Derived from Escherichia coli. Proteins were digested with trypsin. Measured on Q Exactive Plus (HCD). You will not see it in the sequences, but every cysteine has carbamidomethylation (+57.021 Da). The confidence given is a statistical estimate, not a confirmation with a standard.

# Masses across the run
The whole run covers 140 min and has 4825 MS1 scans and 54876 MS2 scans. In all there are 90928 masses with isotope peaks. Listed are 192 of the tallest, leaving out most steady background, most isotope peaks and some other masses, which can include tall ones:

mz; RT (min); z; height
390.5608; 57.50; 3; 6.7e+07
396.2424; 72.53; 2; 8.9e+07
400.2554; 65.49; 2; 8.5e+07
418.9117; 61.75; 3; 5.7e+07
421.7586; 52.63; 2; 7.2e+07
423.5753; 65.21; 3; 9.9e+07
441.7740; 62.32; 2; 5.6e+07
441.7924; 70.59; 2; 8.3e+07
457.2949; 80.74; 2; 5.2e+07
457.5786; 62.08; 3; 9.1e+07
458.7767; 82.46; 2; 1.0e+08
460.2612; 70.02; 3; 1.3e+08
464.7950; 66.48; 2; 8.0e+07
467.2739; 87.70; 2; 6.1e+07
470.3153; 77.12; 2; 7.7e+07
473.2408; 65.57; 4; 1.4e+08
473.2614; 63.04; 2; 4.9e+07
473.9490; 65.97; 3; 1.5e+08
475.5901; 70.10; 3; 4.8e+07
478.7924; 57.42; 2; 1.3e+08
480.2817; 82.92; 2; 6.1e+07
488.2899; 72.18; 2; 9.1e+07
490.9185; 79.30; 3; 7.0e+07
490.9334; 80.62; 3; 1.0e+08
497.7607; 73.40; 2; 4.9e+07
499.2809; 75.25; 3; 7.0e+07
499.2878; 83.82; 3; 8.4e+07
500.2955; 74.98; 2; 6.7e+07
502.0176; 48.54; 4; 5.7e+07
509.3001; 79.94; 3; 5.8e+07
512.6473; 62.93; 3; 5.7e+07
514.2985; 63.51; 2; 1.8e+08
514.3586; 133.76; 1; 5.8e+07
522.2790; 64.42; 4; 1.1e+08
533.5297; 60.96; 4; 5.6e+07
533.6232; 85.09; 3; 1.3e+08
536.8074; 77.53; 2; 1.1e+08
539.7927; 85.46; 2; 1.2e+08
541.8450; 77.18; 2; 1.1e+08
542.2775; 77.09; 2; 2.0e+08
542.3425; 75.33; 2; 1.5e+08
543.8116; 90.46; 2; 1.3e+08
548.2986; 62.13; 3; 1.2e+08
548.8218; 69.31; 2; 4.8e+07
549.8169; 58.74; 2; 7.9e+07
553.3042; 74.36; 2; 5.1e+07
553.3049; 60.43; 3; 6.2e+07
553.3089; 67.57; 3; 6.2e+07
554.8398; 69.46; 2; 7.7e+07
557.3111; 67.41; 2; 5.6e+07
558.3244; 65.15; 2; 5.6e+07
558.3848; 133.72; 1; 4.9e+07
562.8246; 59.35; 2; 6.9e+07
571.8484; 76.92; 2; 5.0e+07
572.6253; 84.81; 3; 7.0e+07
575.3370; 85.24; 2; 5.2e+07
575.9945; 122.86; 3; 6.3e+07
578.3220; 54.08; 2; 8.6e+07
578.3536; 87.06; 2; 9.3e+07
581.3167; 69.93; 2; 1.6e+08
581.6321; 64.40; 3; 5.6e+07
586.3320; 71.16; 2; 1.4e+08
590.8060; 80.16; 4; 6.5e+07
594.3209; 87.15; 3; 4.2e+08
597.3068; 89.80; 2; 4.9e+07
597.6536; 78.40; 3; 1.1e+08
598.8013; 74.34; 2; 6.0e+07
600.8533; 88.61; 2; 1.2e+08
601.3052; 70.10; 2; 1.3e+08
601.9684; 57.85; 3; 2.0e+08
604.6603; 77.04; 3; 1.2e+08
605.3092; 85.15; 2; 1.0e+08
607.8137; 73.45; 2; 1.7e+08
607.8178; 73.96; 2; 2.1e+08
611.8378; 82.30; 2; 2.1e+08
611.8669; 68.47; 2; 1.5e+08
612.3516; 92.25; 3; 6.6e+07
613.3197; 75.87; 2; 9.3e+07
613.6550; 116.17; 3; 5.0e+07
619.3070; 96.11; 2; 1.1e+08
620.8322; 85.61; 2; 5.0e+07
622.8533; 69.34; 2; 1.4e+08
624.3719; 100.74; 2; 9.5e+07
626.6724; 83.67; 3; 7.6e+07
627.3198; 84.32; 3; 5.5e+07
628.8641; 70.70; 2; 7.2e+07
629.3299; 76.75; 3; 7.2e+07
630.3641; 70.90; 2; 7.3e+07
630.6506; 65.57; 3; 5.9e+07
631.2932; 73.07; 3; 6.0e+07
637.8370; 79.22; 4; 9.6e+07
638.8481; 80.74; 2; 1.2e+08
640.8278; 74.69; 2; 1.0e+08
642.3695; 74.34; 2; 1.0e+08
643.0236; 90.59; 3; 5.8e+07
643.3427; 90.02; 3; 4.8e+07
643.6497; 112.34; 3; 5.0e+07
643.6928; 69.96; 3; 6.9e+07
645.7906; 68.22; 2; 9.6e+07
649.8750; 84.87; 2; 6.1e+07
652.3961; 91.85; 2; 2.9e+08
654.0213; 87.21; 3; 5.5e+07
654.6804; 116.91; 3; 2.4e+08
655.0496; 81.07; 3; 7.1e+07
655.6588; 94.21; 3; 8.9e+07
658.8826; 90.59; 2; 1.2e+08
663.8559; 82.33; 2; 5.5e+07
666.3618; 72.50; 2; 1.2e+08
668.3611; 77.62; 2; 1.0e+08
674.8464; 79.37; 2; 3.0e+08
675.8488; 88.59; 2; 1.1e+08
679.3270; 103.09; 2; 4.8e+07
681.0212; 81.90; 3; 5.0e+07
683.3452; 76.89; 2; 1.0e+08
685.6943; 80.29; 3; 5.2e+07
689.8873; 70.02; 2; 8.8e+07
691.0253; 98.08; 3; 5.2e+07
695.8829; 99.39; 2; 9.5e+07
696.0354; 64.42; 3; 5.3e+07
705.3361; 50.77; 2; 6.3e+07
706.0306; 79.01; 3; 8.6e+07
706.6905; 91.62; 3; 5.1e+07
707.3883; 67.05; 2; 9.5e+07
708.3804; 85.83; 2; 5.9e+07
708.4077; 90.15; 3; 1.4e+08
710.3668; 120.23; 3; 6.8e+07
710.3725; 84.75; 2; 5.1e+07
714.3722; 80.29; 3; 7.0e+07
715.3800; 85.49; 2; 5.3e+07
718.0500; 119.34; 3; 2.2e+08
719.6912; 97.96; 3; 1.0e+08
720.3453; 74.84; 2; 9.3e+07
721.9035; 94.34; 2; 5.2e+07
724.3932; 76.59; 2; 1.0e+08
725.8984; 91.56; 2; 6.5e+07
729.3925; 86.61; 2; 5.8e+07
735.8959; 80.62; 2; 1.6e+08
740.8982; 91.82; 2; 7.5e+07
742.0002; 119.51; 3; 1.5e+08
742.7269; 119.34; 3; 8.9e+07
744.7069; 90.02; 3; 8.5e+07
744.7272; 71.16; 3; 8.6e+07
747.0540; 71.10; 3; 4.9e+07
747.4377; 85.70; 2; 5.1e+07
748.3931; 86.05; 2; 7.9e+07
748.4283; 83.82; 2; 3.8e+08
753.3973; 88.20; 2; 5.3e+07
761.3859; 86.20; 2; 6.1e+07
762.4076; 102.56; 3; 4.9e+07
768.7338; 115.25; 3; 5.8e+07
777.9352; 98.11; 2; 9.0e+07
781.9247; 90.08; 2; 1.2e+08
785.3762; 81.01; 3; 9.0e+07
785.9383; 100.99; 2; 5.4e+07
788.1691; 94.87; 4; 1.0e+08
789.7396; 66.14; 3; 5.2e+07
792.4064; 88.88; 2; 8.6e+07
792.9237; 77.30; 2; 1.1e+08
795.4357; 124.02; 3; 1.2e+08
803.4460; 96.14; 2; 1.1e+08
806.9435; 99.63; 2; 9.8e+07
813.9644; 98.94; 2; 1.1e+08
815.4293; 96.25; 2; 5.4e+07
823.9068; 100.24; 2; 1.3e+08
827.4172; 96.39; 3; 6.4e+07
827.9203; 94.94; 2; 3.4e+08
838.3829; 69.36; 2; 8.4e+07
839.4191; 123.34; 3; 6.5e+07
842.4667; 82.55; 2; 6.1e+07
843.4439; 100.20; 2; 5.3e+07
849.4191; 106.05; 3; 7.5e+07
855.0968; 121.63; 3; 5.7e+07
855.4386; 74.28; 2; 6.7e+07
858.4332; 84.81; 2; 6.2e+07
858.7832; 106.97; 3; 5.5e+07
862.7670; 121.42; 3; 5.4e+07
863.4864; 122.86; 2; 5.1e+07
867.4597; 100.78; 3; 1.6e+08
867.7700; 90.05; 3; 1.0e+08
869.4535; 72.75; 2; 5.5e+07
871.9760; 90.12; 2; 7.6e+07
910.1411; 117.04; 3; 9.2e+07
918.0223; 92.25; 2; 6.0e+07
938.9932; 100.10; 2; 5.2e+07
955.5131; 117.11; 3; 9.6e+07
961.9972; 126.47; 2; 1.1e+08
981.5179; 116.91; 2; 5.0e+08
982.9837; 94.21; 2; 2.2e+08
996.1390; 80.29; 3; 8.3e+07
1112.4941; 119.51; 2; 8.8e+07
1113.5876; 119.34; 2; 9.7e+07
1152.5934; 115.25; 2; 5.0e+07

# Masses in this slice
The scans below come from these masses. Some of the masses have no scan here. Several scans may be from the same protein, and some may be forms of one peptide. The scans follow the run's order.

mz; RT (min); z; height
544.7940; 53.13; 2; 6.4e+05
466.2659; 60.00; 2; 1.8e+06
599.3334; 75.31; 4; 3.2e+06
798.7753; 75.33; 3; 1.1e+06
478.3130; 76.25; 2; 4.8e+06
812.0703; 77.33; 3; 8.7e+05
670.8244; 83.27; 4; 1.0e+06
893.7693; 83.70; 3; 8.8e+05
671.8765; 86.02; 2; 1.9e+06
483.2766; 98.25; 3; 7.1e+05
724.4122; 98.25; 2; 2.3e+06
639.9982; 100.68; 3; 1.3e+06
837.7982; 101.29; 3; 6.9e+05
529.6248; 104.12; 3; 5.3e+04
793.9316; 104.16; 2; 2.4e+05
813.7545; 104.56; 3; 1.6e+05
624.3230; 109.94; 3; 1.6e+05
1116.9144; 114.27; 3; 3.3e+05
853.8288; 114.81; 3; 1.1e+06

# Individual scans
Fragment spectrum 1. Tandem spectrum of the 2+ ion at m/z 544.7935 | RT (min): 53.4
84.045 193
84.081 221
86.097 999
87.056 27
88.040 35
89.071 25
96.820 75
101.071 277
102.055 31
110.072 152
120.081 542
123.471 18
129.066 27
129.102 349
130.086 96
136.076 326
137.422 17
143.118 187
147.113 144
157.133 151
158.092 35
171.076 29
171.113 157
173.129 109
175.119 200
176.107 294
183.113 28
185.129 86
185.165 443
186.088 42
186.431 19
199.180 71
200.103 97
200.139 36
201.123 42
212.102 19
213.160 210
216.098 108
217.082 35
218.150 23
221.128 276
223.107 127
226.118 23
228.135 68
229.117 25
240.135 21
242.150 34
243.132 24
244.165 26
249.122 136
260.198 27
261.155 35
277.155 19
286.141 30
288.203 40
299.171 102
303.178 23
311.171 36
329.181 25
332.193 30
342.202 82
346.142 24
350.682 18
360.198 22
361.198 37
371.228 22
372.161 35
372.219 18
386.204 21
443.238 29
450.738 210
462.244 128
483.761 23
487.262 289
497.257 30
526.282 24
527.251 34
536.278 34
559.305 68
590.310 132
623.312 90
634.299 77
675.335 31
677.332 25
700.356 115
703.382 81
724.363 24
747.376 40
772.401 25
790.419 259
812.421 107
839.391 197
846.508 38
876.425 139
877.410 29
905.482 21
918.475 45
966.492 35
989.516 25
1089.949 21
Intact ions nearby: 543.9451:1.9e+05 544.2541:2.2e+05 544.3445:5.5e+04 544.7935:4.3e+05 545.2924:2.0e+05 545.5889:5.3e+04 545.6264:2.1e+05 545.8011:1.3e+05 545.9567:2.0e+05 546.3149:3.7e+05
Call: VAQSLQTWR
Probability correct: 99%
Competing matches: nothing close
Protein: Glyoxylate/hydroxypyruvate reductase A (ghrA, P75913)
Ion assignments:
  175.12 y1
  361.20 y2
  462.24 y3
  590.31 y4
  703.38 y5
  790.42 y6
  918.48 y7
  989.52 y8
  171.11 b2
  299.17 b3
  386.20 b4
  158.09 y1-NH3
  772.40 y6-H2O
  450.74 y7-H2O^2+
  143.12 a2
  536.28 p-NH3^2+
  311.17 QSL-H2O internal
  329.18 QSL internal
  84.05 imm. Q-NH3
  86.10 imm. L/I
  101.07 imm. Q

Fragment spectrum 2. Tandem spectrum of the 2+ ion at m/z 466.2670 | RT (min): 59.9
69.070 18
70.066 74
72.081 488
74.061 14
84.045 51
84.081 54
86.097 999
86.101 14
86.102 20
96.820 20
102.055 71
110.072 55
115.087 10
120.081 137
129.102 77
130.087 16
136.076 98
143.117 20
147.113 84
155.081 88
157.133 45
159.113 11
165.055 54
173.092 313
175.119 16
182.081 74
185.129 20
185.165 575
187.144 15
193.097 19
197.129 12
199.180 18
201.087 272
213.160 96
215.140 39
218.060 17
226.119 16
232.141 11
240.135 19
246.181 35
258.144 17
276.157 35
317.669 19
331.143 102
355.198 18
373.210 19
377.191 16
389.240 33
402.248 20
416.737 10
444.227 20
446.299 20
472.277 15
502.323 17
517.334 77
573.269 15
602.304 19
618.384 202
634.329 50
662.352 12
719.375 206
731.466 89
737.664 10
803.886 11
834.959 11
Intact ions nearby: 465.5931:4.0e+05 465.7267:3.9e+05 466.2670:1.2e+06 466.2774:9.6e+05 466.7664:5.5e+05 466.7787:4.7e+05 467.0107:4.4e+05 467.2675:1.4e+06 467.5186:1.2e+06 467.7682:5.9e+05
Call: VIGCLLEK
Probability correct: 99%
Competing matches: nothing close
Protein: UPF0502 protein YceH (yceH, Q8X8M9)
Ion assignments:
  147.11 y1
  276.16 y2
  389.24 y3
  502.32 y4
  662.35 y5
  719.38 y6
  416.74 y7^2+
  213.16 b2
  129.10 y1-H2O
  130.09 y1-NH3
  258.14 y2-H2O
  185.17 a2
  218.06 GC internal
  331.14 IGC internal
  444.23 IGCL internal
  72.08 imm. V
  84.05 imm. E-H2O
  84.08 imm. K-NH3
  86.10 imm. L/I
  102.06 imm. E
Likely interfering peptide: AEITASLVK [z=2] - b2 201.09, y2 246.18, y4 446.30, y5 517.33, y6 618.38, y7 731.47

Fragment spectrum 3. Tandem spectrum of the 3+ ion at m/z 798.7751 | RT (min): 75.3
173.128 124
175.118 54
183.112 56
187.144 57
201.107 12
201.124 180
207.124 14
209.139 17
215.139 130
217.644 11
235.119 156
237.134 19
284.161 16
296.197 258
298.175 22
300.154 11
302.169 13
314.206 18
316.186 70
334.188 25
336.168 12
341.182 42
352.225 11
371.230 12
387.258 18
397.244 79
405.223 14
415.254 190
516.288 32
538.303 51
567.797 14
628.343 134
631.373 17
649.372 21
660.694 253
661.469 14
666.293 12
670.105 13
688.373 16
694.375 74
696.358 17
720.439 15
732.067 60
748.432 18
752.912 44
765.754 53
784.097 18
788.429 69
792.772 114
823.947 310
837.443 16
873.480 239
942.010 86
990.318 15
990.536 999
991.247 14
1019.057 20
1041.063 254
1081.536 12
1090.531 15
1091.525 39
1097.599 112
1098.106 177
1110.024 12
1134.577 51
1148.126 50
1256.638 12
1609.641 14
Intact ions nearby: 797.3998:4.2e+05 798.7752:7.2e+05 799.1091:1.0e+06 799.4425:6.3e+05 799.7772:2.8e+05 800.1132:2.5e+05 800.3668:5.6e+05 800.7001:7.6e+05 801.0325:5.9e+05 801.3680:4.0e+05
Call: VTITPHVAAITRPAEAVEYISR
Probability correct: 99%
Competing matches: nothing close
Protein: Glyoxylate/hydroxypyruvate reductase A (ghrA, P75913)
Ion assignments:
  175.12 y1
  538.30 y4
  837.44 y7
  1134.58 y10
  567.80 y10^2+
  696.36 y12^2+
  752.91 y13^2+
  788.43 y14^2+
  823.95 y15^2+
  873.48 y16^2+
  942.01 y17^2+
  990.54 y18^2+
  1041.06 y19^2+
  694.38 y19^3+
  1097.60 y20^2+
  732.07 y20^3+
  1148.13 y21^2+
  765.75 y21^3+
  201.12 b2
  314.21 b3
  415.25 b4
  649.37 b6
  748.43 b7
  183.11 b2-H2O
  296.20 b3-H2O
  397.24 b4-H2O
  316.19 b6-H2O^2+
  173.13 a2
  387.26 a4
  720.44 a7
  792.77 p-H2O^3+
  187.14 TI-CO internal
  207.12 PH-CO internal
  209.14 HV-CO internal
  215.14 TI internal
  235.12 PH internal
  237.13 HV internal
  300.15 EAV internal
  334.19 PHV internal
  336.17 TPH internal
  405.22 PHVA internal
  1098.11 y20^2+ iso1

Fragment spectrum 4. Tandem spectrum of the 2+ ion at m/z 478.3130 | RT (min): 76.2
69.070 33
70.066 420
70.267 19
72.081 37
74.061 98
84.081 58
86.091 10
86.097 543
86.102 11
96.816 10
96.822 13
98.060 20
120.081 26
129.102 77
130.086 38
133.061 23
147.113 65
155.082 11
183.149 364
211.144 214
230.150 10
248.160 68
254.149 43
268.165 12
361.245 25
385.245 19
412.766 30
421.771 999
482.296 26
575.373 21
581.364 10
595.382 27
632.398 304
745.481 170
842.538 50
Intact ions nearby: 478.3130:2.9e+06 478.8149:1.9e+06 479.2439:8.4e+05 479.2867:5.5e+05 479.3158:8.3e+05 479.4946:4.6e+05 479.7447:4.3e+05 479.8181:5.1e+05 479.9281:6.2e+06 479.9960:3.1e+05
Call: IPLGTLLTK
Probability correct: 99%
Competing matches: nothing close
Protein: Inner membrane metabolite transport protein YhjE (yhjE, P37643)
Ion assignments:
  147.11 y1
  248.16 y2
  361.25 y3
  575.37 y5
  632.40 y6
  745.48 y7
  842.54 y8
  421.77 y8^2+
  211.14 b2
  482.30 b5
  595.38 b6
  129.10 y1-H2O
  130.09 y1-NH3
  230.15 y2-H2O
  412.77 y8-H2O^2+
  183.15 a2
  268.17 PLG internal
  385.25 LGTL internal
  70.07 imm. P
  74.06 imm. T
  84.08 imm. K-NH3
  86.10 imm. L/I

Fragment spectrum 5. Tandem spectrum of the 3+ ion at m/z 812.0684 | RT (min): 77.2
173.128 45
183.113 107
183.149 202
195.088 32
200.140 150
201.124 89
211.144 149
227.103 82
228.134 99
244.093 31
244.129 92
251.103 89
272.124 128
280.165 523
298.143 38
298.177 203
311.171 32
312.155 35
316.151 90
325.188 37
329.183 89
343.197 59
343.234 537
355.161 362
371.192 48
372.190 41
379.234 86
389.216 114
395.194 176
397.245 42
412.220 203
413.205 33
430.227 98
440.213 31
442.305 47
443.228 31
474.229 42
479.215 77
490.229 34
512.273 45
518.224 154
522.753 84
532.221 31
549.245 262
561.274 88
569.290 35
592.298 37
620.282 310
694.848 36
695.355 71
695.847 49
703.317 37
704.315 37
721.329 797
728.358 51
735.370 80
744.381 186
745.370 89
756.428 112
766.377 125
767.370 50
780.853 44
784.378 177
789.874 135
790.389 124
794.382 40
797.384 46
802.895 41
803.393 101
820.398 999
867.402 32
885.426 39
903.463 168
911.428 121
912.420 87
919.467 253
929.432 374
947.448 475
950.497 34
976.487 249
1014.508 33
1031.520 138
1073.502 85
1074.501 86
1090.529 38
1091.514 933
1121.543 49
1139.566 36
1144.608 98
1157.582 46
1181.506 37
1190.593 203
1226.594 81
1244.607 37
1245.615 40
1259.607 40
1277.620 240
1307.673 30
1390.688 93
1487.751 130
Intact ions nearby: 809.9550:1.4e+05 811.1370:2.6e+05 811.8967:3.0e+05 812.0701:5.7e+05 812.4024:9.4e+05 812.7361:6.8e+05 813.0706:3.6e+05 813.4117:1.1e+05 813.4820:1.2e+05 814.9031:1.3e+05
Call: QVTTPEQYPLSVN(deam)GVVTACNQK
Probability correct: 99%
Competing matches: nothing close
Protein: UPF0502 protein YceH (yceH, Q8X8M9)
Ion assignments:
  389.22 y3
  549.25 y4
  620.28 y5
  721.33 y6
  820.40 y7
  919.47 y8
  976.49 y9
  1091.51 y10
  1190.59 y11
  1277.62 y12
  1390.69 y13
  695.85 y13^2+
  1487.75 y14
  744.38 y14^2+
  228.13 b2
  329.18 b3
  430.23 b4
  784.38 b7
  947.45 b8
  1157.58 b10
  1244.61 b11
  372.19 y3-NH3
  532.22 y4-NH3
  703.32 y6-H2O
  1073.50 y10-H2O
  1259.61 y12-H2O
  735.37 y14-H2O^2+
  311.17 b3-H2O
  312.16 b3-NH3
  412.22 b4-H2O
  413.21 b4-NH3
  766.38 b7-H2O
  929.43 b8-H2O
  1139.57 b10-H2O
  1226.59 b11-H2O
  200.14 a2
  173.13 VT-CO internal
  183.11 VT-H2O internal
  183.15 PL-CO internal
  201.12 VT internal
  211.14 PL internal
  227.10 PE internal
  272.12 VN(deam)G internal
  280.17 PLS-H2O internal
  298.18 PLS internal
  355.16 PEQ internal
  371.19 VN(deam)GV internal
  397.25 PLSV internal
  512.27 PLSVN(deam) internal
  518.22 PEQY internal
  569.29 PLSVN(deam)G internal
  728.36 PEQYPL internal
  1074.50 y10-H2O iso1
  1245.62 b11 iso1

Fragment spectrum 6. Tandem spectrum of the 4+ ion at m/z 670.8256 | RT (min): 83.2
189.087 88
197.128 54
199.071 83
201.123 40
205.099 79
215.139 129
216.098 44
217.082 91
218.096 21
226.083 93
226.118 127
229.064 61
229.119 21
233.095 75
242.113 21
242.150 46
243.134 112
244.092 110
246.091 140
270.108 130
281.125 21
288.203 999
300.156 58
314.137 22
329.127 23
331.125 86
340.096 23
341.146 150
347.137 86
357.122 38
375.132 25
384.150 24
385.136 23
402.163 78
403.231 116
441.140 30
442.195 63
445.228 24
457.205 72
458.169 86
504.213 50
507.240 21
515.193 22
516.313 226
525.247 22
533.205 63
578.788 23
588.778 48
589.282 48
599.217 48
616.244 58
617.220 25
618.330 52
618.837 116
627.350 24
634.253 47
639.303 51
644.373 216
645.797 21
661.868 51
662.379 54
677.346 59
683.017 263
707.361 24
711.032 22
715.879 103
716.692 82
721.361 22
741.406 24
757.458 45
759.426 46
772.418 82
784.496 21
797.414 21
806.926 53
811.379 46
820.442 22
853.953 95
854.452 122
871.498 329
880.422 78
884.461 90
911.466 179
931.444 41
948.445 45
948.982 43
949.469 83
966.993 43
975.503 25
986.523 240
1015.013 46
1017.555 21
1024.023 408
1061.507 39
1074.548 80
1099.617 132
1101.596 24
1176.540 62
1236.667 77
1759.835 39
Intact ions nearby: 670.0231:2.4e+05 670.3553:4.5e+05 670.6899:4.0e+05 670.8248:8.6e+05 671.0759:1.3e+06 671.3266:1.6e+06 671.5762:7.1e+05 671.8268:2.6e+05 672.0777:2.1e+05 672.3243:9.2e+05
Call: ASENMTPQDYIGHHLN(deam)NLQLDLR
Probability correct: 98%
Competing matches: nothing close
Protein: ATP synthase subunit a (atpB, P0AB99)
Ion assignments:
  288.20 y2
  403.23 y3
  516.31 y4
  644.37 y5
  757.46 y6
  871.50 y7
  986.52 y8
  1099.62 y9
  1236.67 y10
  618.84 y10^2+
  715.88 y12^2+
  772.42 y13^2+
  853.95 y14^2+
  911.47 y15^2+
  975.50 y16^2+
  1024.02 y17^2+
  683.02 y17^3+
  1074.55 y18^2+
  716.69 y18^3+
  402.16 b4
  533.21 b5
  634.25 b6
  627.35 y5-NH3
  707.36 y12-NH3^2+
  966.99 y16-NH3^2+
  1015.01 y17-H2O^2+
  270.11 b3-H2O
  384.15 b4-H2O
  385.14 b4-NH3
  515.19 b5-H2O
  616.24 b6-H2O
  617.22 b6-NH3
  189.09 SE-CO internal
  199.07 SE-H2O internal
  201.12 LN(deam)-CO internal
  205.10 MT-CO internal
  216.10 EN-CO internal
  217.08 SE internal
  218.10 NM-CO internal
  226.08 EN-H2O internal
  226.12 PQ internal
  229.12 LN(deam) internal
  233.10 MT internal
  242.15 LQ internal
  244.09 EN internal
  246.09 NM internal
  329.13 NMT-H2O internal
  331.13 SEN internal
  341.15 PQD internal
  347.14 NMT internal
  357.12 ENM-H2O internal
  375.13 ENM internal
  442.20 TPQD internal
  445.23 IGHH internal
  854.45 y14^2+ iso1

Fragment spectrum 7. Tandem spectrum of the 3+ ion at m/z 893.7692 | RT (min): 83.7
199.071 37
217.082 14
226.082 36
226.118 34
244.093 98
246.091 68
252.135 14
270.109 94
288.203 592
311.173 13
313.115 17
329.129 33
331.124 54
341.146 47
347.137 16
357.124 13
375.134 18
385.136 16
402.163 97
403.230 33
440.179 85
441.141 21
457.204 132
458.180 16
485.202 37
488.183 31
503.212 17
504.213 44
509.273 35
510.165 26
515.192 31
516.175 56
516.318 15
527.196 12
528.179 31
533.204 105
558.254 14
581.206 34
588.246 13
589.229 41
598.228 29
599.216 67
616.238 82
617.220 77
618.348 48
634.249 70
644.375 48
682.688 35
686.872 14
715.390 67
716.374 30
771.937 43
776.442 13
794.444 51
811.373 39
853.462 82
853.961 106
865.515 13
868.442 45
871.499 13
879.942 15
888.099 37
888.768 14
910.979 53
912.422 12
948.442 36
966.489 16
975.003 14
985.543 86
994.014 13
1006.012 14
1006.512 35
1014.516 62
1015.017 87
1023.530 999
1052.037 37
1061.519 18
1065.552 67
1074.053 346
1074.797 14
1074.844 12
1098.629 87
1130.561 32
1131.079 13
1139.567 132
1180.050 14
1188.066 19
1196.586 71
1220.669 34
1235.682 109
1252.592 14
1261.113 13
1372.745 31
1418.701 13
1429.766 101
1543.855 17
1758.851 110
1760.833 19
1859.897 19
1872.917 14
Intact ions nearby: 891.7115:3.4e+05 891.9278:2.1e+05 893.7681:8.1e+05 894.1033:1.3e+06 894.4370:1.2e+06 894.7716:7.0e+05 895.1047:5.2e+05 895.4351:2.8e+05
Compared with scan 6, the neutral mass is about 0.99 Da lighter. Recurring here: that scan's b4, b5, b6, y2, y3, y4, y5 and y7. Moved by the same mass, divided by the ion's charge: scan 6's y8 to 985.54, y9 to 1098.63, y10 to 1235.68, y10^2+ to 618.35, y12^2+ to 715.39.
Call: ASENMTPQDYIGHHLNNLQLDLR
Probability correct: 99%
Competing matches: nothing close
Protein: ATP synthase subunit a (atpB, P0AB99)
Ion assignments:
  288.20 y2
  403.23 y3
  516.32 y4
  644.38 y5
  871.50 y7
  985.54 y8
  1098.63 y9
  1235.68 y10
  618.35 y10^2+
  1372.75 y11
  686.87 y11^2+
  1429.77 y12
  715.39 y12^2+
  771.94 y13^2+
  853.46 y14^2+
  910.98 y15^2+
  975.00 y16^2+
  1023.53 y17^2+
  1074.05 y18^2+
  1139.57 y19^2+
  1196.59 y20^2+
  1261.11 y21^2+
  402.16 b4
  533.20 b5
  634.25 b6
  966.49 y16-NH3^2+
  1014.52 y17-H2O^2+
  1015.02 y17-NH3^2+
  1065.55 y18-NH3^2+
  1130.56 y19-H2O^2+
  1252.59 y21-NH3^2+
  270.11 b3-H2O
  385.14 b4-NH3
  515.19 b5-H2O
  516.18 b5-NH3
  616.24 b6-H2O
  617.22 b6-NH3
  888.10 p-NH3^3+
  199.07 SE-H2O internal
  217.08 SE internal
  226.08 EN-H2O internal
  226.12 PQ internal
  244.09 EN internal
  246.09 NM internal
  313.12 SEN-H2O internal
  329.13 NMT-H2O internal
  331.12 SEN internal
  341.15 PQD internal
  347.14 NMT internal
  357.12 ENM-H2O internal
  375.13 ENM internal
  504.21 PQDY internal
  853.96 y14^2+ iso1

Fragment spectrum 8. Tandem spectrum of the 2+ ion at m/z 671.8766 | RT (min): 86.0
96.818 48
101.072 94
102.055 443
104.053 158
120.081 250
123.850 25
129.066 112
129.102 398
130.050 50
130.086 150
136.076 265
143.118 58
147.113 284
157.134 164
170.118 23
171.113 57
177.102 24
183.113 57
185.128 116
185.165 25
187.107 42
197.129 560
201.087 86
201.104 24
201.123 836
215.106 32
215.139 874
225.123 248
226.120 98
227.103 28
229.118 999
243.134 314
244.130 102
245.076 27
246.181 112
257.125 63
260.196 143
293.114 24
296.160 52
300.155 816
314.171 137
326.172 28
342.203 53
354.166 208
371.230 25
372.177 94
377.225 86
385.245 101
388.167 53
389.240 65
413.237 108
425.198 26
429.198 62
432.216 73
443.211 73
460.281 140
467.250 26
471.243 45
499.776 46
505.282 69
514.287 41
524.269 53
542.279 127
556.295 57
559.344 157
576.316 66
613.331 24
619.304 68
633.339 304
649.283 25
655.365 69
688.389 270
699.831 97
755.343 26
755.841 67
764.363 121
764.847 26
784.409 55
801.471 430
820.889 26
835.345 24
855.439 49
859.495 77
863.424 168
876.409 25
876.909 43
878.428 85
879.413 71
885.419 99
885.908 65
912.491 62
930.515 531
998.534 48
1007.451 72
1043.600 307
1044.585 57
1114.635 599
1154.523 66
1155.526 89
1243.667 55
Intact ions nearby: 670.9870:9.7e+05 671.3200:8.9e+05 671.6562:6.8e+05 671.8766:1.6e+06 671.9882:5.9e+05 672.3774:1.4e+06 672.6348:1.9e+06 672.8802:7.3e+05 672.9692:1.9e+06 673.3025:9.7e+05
Call: VEALEIEVAELK
Probability correct: 99%
Competing matches: nothing close
Protein: UPF0502 protein YceH (yceH, Q8X8M9)
Ion assignments:
  147.11 y1
  260.20 y2
  389.24 y3
  460.28 y4
  559.34 y5
  688.39 y6
  801.47 y7
  930.52 y8
  1043.60 y9
  1114.64 y10
  1243.67 y11
  229.12 b2
  300.16 b3
  413.24 b4
  542.28 b5
  655.37 b6
  784.41 b7
  129.10 y1-H2O
  130.09 y1-NH3
  371.23 y3-H2O
  524.27 b5-H2O
  201.12 a2
  385.25 a4
  514.29 a5
  143.12 VA-CO internal
  157.13 AL-CO internal
  171.11 VA internal
  185.13 AL internal
  201.09 EA internal
  215.14 LE-CO internal
  225.12 LE-H2O internal
  243.13 LE internal
  296.16 EAL-H2O internal
  314.17 EAL internal
  342.20 IEV internal
  354.17 EIE-H2O internal
  372.18 EIE internal
  429.20 EVAE internal
  443.21 EALE internal
  471.24 EIEV internal
  102.06 imm. E
Likely interfering peptide: KIEFVEIYEPFSEGQAK [z=3] - y6 619.30, b7 859.50, y8 863.42, y10 1155.53

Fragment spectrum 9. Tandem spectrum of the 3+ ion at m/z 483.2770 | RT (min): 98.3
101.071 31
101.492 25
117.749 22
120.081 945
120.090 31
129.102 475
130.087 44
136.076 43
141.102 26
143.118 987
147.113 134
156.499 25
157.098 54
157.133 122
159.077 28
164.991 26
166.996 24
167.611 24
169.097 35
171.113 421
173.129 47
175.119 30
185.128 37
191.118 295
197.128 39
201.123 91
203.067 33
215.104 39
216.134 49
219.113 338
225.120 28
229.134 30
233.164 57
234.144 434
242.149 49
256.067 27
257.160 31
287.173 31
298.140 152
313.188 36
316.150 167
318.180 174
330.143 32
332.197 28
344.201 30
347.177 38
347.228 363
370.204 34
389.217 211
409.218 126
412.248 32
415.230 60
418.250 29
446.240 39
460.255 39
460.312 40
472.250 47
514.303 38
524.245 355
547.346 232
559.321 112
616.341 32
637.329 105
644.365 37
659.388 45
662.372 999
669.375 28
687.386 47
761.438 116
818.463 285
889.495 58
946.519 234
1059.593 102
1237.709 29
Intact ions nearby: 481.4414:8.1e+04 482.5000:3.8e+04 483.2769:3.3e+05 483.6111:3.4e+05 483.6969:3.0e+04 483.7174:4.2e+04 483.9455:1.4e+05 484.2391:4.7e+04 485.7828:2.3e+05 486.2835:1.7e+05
Call: AVFALGAGVDSILSK
Probability correct: 99%
Competing matches: nothing close
Protein: Glyoxylate/hydroxypyruvate reductase A (ghrA, P75913)
Ion assignments:
  147.11 y1
  234.14 y2
  347.23 y3
  460.31 y4
  547.35 y5
  662.37 y6
  761.44 y7
  818.46 y8
  889.50 y9
  946.52 y10
  1059.59 y11
  171.11 b2
  318.18 b3
  389.22 b4
  559.32 b6
  687.39 b8
  129.10 y1-H2O
  130.09 y1-NH3
  216.13 y2-H2O
  644.37 y6-H2O
  669.38 b8-H2O
  143.12 a2
  659.39 a8
  157.10 GV internal
  157.13 AL-CO internal
  173.13 SI-CO internal
  185.13 AL internal
  191.12 FA-CO internal
  201.12 SI internal
  203.07 DS internal
  215.10 VD internal
  219.11 FA internal
  242.15 ALG internal
  298.14 DSI-H2O internal
  313.19 ALGA internal
  316.15 DSI internal
  332.20 FAL internal
  120.08 imm. F

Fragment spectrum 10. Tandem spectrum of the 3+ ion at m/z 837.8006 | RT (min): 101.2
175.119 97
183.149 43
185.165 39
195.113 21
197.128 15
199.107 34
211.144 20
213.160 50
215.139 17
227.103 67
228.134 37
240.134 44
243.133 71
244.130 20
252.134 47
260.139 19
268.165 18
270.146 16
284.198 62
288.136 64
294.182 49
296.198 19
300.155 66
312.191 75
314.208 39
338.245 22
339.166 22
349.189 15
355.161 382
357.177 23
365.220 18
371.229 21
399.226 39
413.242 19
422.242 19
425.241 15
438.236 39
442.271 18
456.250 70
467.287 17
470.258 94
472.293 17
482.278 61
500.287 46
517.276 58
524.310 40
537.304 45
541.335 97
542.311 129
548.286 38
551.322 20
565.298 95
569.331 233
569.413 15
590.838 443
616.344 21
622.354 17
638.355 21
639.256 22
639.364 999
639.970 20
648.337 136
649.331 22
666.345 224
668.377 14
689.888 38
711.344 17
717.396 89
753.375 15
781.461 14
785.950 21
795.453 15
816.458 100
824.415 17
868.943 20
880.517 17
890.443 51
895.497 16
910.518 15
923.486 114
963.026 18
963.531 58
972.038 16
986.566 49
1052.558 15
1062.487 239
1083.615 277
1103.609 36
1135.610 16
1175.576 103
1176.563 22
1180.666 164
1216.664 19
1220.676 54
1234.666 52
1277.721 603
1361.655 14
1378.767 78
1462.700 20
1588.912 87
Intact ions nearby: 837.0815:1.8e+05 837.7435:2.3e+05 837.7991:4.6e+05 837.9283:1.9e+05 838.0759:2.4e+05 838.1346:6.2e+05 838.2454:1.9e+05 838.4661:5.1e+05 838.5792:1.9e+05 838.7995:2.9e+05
Call: AVLEGVPEQPLTPPPGIVTVNIDR
Probability correct: 99%
Competing matches: nothing close
Protein: Penicillin-binding protein 1A (mrcA, P02918)
Ion assignments:
  175.12 y1
  517.28 y4
  616.34 y5
  717.40 y6
  816.46 y7
  986.57 y9
  1083.62 y10
  542.31 y10^2+
  1180.67 y11
  590.84 y11^2+
  1277.72 y12
  639.36 y12^2+
  1378.77 y13
  689.89 y13^2+
  1588.91 y15
  972.04 y18^2+
  1220.68 y23^2+
  284.20 b3
  413.24 b4
  470.26 b5
  569.33 b6
  923.49 b9
  1234.67 b12
  785.95 y15-H2O^2+
  963.03 y18-H2O^2+
  963.53 y18-NH3^2+
  551.32 b6-H2O
  1216.66 b12-H2O
  541.34 a6
  183.15 PL-CO internal
  185.17 VL-CO internal
  195.11 PP internal
  197.13 VP internal
  199.11 TP internal
  211.14 PL internal
  213.16 VL internal
  215.14 LT internal
  227.10 PE internal
  228.13 NI internal
  243.13 LE internal
  252.13 PPG internal
  268.17 PGI internal
  294.18 PLT-H2O internal
  296.20 IVT-H2O internal
  300.16 LEG internal
  312.19 PLT internal
  314.21 IVT internal
  349.19 PPPG internal
  355.16 PEQ internal
  365.22 PPGI internal
  371.23 GIVT internal
  399.23 VLEG internal
  565.30 PEQPL internal
  666.35 PEQPLT internal

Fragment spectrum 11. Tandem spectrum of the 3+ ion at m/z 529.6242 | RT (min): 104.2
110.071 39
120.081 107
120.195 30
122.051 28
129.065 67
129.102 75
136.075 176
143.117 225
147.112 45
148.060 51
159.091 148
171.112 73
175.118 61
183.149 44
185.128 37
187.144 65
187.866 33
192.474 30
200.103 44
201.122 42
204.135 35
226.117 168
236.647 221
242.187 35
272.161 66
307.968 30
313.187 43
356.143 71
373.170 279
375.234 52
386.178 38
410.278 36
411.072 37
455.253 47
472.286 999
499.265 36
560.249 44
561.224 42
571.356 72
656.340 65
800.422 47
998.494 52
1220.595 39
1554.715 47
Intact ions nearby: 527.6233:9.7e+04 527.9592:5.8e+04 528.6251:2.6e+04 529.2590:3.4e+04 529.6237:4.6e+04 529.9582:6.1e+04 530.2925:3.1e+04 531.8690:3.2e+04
Call: GLTLASMLNDVPISR
Probability correct: 99%
Competing matches: nothing close
Protein: Penicillin-binding protein 1A (mrcA, P02918)
Ion assignments:
  175.12 y1
  375.23 y3
  472.29 y4
  236.65 y4^2+
  571.36 y5
  800.42 y7
  171.11 b2
  272.16 b3
  455.25 y4-NH3
  656.34 b7-H2O
  998.49 b10-H2O
  143.12 a2
  185.13 LA internal
  201.12 IS internal

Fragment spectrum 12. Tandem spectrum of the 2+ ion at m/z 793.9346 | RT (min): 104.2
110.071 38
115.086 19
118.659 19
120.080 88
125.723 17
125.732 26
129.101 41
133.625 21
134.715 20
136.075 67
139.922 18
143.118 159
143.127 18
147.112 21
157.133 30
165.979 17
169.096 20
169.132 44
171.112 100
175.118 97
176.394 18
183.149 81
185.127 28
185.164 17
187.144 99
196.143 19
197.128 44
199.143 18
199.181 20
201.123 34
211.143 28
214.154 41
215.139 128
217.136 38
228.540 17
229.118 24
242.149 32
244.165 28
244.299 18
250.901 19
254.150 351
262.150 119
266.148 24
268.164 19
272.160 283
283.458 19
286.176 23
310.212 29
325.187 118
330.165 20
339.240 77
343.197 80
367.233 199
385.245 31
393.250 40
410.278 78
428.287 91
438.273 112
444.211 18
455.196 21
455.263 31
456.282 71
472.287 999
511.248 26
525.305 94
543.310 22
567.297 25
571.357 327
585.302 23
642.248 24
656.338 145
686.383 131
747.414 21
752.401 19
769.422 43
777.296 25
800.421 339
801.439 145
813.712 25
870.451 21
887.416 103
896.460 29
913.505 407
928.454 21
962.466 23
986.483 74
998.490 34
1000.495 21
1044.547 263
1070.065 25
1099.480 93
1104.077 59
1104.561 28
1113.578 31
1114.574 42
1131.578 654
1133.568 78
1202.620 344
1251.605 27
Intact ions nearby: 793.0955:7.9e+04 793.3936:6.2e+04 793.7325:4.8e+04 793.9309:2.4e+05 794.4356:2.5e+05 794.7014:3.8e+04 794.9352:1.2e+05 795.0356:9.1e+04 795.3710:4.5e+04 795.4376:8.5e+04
Same neutral mass as scan 11, in a different charge state and at about the same time. Recurring here: scan 11's b2, b3, y1, y4, y5 and y7.
Call: GLTLASMLNDVPISR
Probability correct: 99%
Competing matches: nothing close
Protein: Penicillin-binding protein 1A (mrcA, P02918)
Ion assignments:
  175.12 y1
  262.15 y2
  472.29 y4
  571.36 y5
  686.38 y6
  800.42 y7
  913.51 y8
  1044.55 y9
  1131.58 y10
  1202.62 y11
  171.11 b2
  272.16 b3
  385.25 b4
  456.28 b5
  543.31 b6
  455.26 y4-NH3
  1113.58 y10-H2O
  254.15 b3-H2O
  367.23 b4-H2O
  438.27 b5-H2O
  525.31 b6-H2O
  656.34 b7-H2O
  769.42 b8-H2O
  998.49 b10-H2O
  143.12 a2
  244.17 a3
  428.29 a5
  157.13 LA-CO internal
  169.13 VP-CO internal
  183.15 PI-CO internal
  185.13 LA internal
  187.14 LT-CO internal
  197.13 VP internal
  201.12 IS internal
  211.14 PI internal
  215.14 LT internal
  268.16 TLA-H2O internal
  286.18 TLA internal
  310.21 VPI internal
  1114.57 y10-H2O iso1

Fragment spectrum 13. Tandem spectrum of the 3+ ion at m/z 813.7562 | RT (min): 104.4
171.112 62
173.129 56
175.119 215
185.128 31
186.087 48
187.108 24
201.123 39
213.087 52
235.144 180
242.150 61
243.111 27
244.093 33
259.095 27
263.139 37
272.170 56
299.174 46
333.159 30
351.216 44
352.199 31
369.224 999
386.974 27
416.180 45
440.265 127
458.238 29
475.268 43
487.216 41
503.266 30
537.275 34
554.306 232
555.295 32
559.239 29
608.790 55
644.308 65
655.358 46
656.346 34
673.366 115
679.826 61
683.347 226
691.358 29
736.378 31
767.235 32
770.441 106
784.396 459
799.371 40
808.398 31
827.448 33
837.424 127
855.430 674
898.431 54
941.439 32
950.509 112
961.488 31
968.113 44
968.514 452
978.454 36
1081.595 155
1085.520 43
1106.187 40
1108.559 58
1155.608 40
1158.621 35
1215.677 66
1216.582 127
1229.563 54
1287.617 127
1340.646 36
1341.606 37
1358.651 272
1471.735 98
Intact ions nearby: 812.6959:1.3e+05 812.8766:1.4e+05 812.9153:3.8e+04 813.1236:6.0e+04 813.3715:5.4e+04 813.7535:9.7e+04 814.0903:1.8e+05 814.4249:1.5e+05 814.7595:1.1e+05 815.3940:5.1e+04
Call: FGQGLGLGGEWGGAALLATENAPPR
Probability correct: 90%
Competing matches: nothing close
Protein: Inner membrane metabolite transport protein YhjE (yhjE, P37643)
Ion assignments:
  175.12 y1
  272.17 y2
  369.22 y3
  440.27 y4
  554.31 y5
  683.35 y6
  784.40 y7
  855.43 y8
  968.51 y9
  1081.60 y10
  333.16 b3
  503.27 b5
  673.37 b7
  1216.58 b13
  1287.62 b14
  1358.65 b15
  1471.74 b16
  351.22 y3-H2O
  352.20 y3-NH3
  537.28 y5-NH3
  837.42 y8-H2O
  950.51 y9-H2O
  655.36 b7-H2O
  656.35 b7-NH3
  898.43 b10-H2O
  1085.52 b11-NH3
  1340.65 b15-H2O
  1341.61 b15-NH3
  475.27 a5
  171.11 GL internal
  185.13 AL internal
  186.09 GQ internal
  243.11 GQG internal
  244.09 EN internal
  299.17 QGL internal
  416.18 ATEN internal

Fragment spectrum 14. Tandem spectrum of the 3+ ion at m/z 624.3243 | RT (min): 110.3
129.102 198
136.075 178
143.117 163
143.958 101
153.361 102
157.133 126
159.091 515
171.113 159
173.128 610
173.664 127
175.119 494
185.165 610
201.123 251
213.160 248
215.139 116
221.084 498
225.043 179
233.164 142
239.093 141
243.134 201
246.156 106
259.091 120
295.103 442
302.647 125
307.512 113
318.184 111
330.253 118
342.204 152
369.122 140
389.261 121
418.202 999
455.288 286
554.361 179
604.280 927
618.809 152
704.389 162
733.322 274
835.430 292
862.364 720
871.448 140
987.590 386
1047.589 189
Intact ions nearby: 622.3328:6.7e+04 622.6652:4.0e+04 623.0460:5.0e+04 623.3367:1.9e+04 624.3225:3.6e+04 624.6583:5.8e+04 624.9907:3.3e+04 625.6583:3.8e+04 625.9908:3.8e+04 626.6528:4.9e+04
Call: LVLEVVDAGIEEWGADR
Probability correct: 99%
Competing matches: nothing close
Protein: N-ethylmaleimide reductase (nemA, P77258)
Ion assignments:
  175.12 y1
  418.20 y4
  604.28 y5
  302.65 y5^2+
  733.32 y6
  862.36 y7
  213.16 b2
  455.29 b4
  554.36 b5
  185.17 a2
  143.12 GI-CO internal
  171.11 GI internal
  215.14 LE-CO internal
  243.13 LE internal
  259.09 EE internal
  342.20 VLE internal
  159.09 imm. W

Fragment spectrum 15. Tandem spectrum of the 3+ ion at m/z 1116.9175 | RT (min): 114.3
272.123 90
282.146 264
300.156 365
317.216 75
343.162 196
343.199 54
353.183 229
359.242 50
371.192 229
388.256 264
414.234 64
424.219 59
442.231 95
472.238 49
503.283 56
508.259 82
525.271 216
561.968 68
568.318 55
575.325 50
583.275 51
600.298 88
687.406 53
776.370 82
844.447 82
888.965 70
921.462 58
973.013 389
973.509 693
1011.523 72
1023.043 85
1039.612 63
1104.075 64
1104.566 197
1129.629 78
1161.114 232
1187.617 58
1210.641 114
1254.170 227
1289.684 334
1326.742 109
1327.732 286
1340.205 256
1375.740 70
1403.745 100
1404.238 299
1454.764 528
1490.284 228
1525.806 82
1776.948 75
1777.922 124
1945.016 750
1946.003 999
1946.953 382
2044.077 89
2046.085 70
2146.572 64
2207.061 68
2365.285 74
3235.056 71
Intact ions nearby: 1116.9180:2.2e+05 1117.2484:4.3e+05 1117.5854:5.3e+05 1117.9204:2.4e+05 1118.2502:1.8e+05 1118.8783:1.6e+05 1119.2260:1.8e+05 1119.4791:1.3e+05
Call: EAVAATGATASVIYVPAPFCKDSILEAIDAGIK
Probability correct: 90%
Competing matches: nothing close
Protein: Succinate--CoA ligase [ADP-forming] subunit alpha (sucD, P0AGF1)
Ion assignments:
  317.22 y3
  388.26 y4
  503.28 y5
  687.41 y7
  888.97 y16^2+
  1945.02 y18
  973.01 y18^2+
  2044.08 y19
  1104.08 y20^2+
  1403.75 y27^2+
  300.16 b3
  371.19 b4
  442.23 b5
  600.30 b7
  282.15 b3-H2O
  353.18 b4-H2O
  424.22 b5-H2O
  525.27 b6-H2O
  1011.52 b12-H2O
  343.20 a4
  414.23 a5
  973.51 y18^2+ iso1
  1404.24 y27^2+ iso1
  1946.00 y18 iso1

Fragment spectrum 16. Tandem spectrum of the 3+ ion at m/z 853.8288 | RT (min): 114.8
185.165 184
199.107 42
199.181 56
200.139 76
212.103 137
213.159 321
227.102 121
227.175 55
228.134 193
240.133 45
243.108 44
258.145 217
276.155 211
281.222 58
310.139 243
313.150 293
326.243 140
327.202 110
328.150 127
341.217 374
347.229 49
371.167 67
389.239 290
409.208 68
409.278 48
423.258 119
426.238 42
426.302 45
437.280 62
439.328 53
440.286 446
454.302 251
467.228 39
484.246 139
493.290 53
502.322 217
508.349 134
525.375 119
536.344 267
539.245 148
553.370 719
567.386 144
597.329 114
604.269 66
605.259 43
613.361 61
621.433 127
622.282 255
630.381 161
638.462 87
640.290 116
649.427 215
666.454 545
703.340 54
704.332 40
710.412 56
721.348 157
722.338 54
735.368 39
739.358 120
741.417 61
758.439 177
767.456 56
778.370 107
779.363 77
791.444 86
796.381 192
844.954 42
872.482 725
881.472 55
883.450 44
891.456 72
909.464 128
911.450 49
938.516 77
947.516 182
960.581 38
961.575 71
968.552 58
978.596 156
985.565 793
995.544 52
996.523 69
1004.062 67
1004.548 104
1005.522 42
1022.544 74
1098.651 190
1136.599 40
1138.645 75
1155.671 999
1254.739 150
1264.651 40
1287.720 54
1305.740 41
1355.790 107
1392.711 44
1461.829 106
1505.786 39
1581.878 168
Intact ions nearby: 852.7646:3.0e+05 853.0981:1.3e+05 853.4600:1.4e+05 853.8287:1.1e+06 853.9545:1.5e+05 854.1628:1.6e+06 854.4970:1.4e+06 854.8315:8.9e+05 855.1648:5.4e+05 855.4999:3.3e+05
Call: VLINLLPNTPETVGIINQQLLEK
Probability correct: 99%
Competing matches: nothing close
Protein: Glyoxylate/hydroxypyruvate reductase A (ghrA, P75913)
Ion assignments:
  276.16 y2
  389.24 y3
  502.32 y4
  630.38 y5
  758.44 y6
  872.48 y7
  985.57 y8
  493.29 y8^2+
  1098.65 y9
  1155.67 y10
  1254.74 y11
  1355.79 y12
  1581.88 y14
  791.44 y14^2+
  947.52 y17^2+
  1004.06 y18^2+
  213.16 b2
  326.24 b3
  440.29 b4
  553.37 b5
  666.45 b6
  978.60 b9
  1305.74 b12
  1461.83 b14
  258.15 y2-H2O
  613.36 y5-NH3
  741.42 y6-NH3
  1138.65 y10-NH3
  938.52 y17-H2O^2+
  995.54 y18-NH3^2+
  423.26 b4-NH3
  536.34 b5-NH3
  649.43 b6-NH3
  960.58 b9-H2O
  961.58 b9-NH3
  1287.72 b12-H2O
  185.17 a2
  525.38 a5
  638.46 a6
  199.11 TP internal
  199.18 LI-CO internal
  200.14 IN-CO internal
  212.10 PN internal
  227.10 PE internal
  227.18 LI internal
  228.13 IN internal
  243.11 NQ internal
  310.14 TPE-H2O internal
  313.15 PNT internal
  328.15 TPE internal
  341.22 LIN internal
  371.17 NQQ internal
  454.30 LINL internal
  539.25 PNTPE internal
  640.29 PNTPET internal

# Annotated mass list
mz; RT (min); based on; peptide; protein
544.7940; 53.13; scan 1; VAQSLQTWR; ghrA
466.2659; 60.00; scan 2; VIGCLLEK; yceH
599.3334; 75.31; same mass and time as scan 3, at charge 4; VTITPHVAAITRPAEAVEYISR; ghrA
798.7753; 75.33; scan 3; VTITPHVAAITRPAEAVEYISR; ghrA
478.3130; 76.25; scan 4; IPLGTLLTK; yhjE
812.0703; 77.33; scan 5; QVTTPEQYPLSVN(deam)GVVTACNQK; yceH
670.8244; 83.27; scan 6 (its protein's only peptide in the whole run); ASENMTPQDYIGHHLN(deam)NLQLDLR; atpB (rests on one peptide)
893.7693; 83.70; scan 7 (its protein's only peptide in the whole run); ASENMTPQDYIGHHLNNLQLDLR; atpB (rests on one peptide)
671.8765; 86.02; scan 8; VEALEIEVAELK; yceH
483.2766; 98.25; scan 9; AVFALGAGVDSILSK; ghrA
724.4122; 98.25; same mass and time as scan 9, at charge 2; AVFALGAGVDSILSK; ghrA
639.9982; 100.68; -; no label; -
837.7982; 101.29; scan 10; AVLEGVPEQPLTPPPGIVTVNIDR; mrcA
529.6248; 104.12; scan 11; GLTLASMLNDVPISR; mrcA
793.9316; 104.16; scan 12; GLTLASMLNDVPISR; mrcA
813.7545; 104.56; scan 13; FGQGLGLGGEWGGAALLATENAPPR; yhjE
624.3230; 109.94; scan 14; LVLEVVDAGIEEWGADR; nemA
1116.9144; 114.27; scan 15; EAVAATGATASVIYVPAPFCKDSILEAIDAGIK; sucD
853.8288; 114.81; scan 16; VLINLLPNTPETVGIINQQLLEK; ghrA

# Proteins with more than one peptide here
- Scans 1, 3, 9 and 16: 4 peptides of Glyoxylate/hydroxypyruvate reductase A (ghrA, P75913). These scans cover residues 59-73, 151-159, 193-215 and 270-291 of its 312 residues.
- Scans 2, 5 and 8: 3 peptides of UPF0502 protein YceH (yceH, Q8X8M9). These scans cover residues 12-41 and 192-203 of its 215 residues.
- Scans 4 and 13: 2 peptides of Inner membrane metabolite transport protein YhjE (yhjE, P37643). These scans cover residues 133-157 and 237-245 of its 440 residues.
- Scans 10, 11 and 12: 2 peptides of Penicillin-binding protein 1A (mrcA, P02918). These scans cover residues 479-493 and 783-806 of its 850 residues.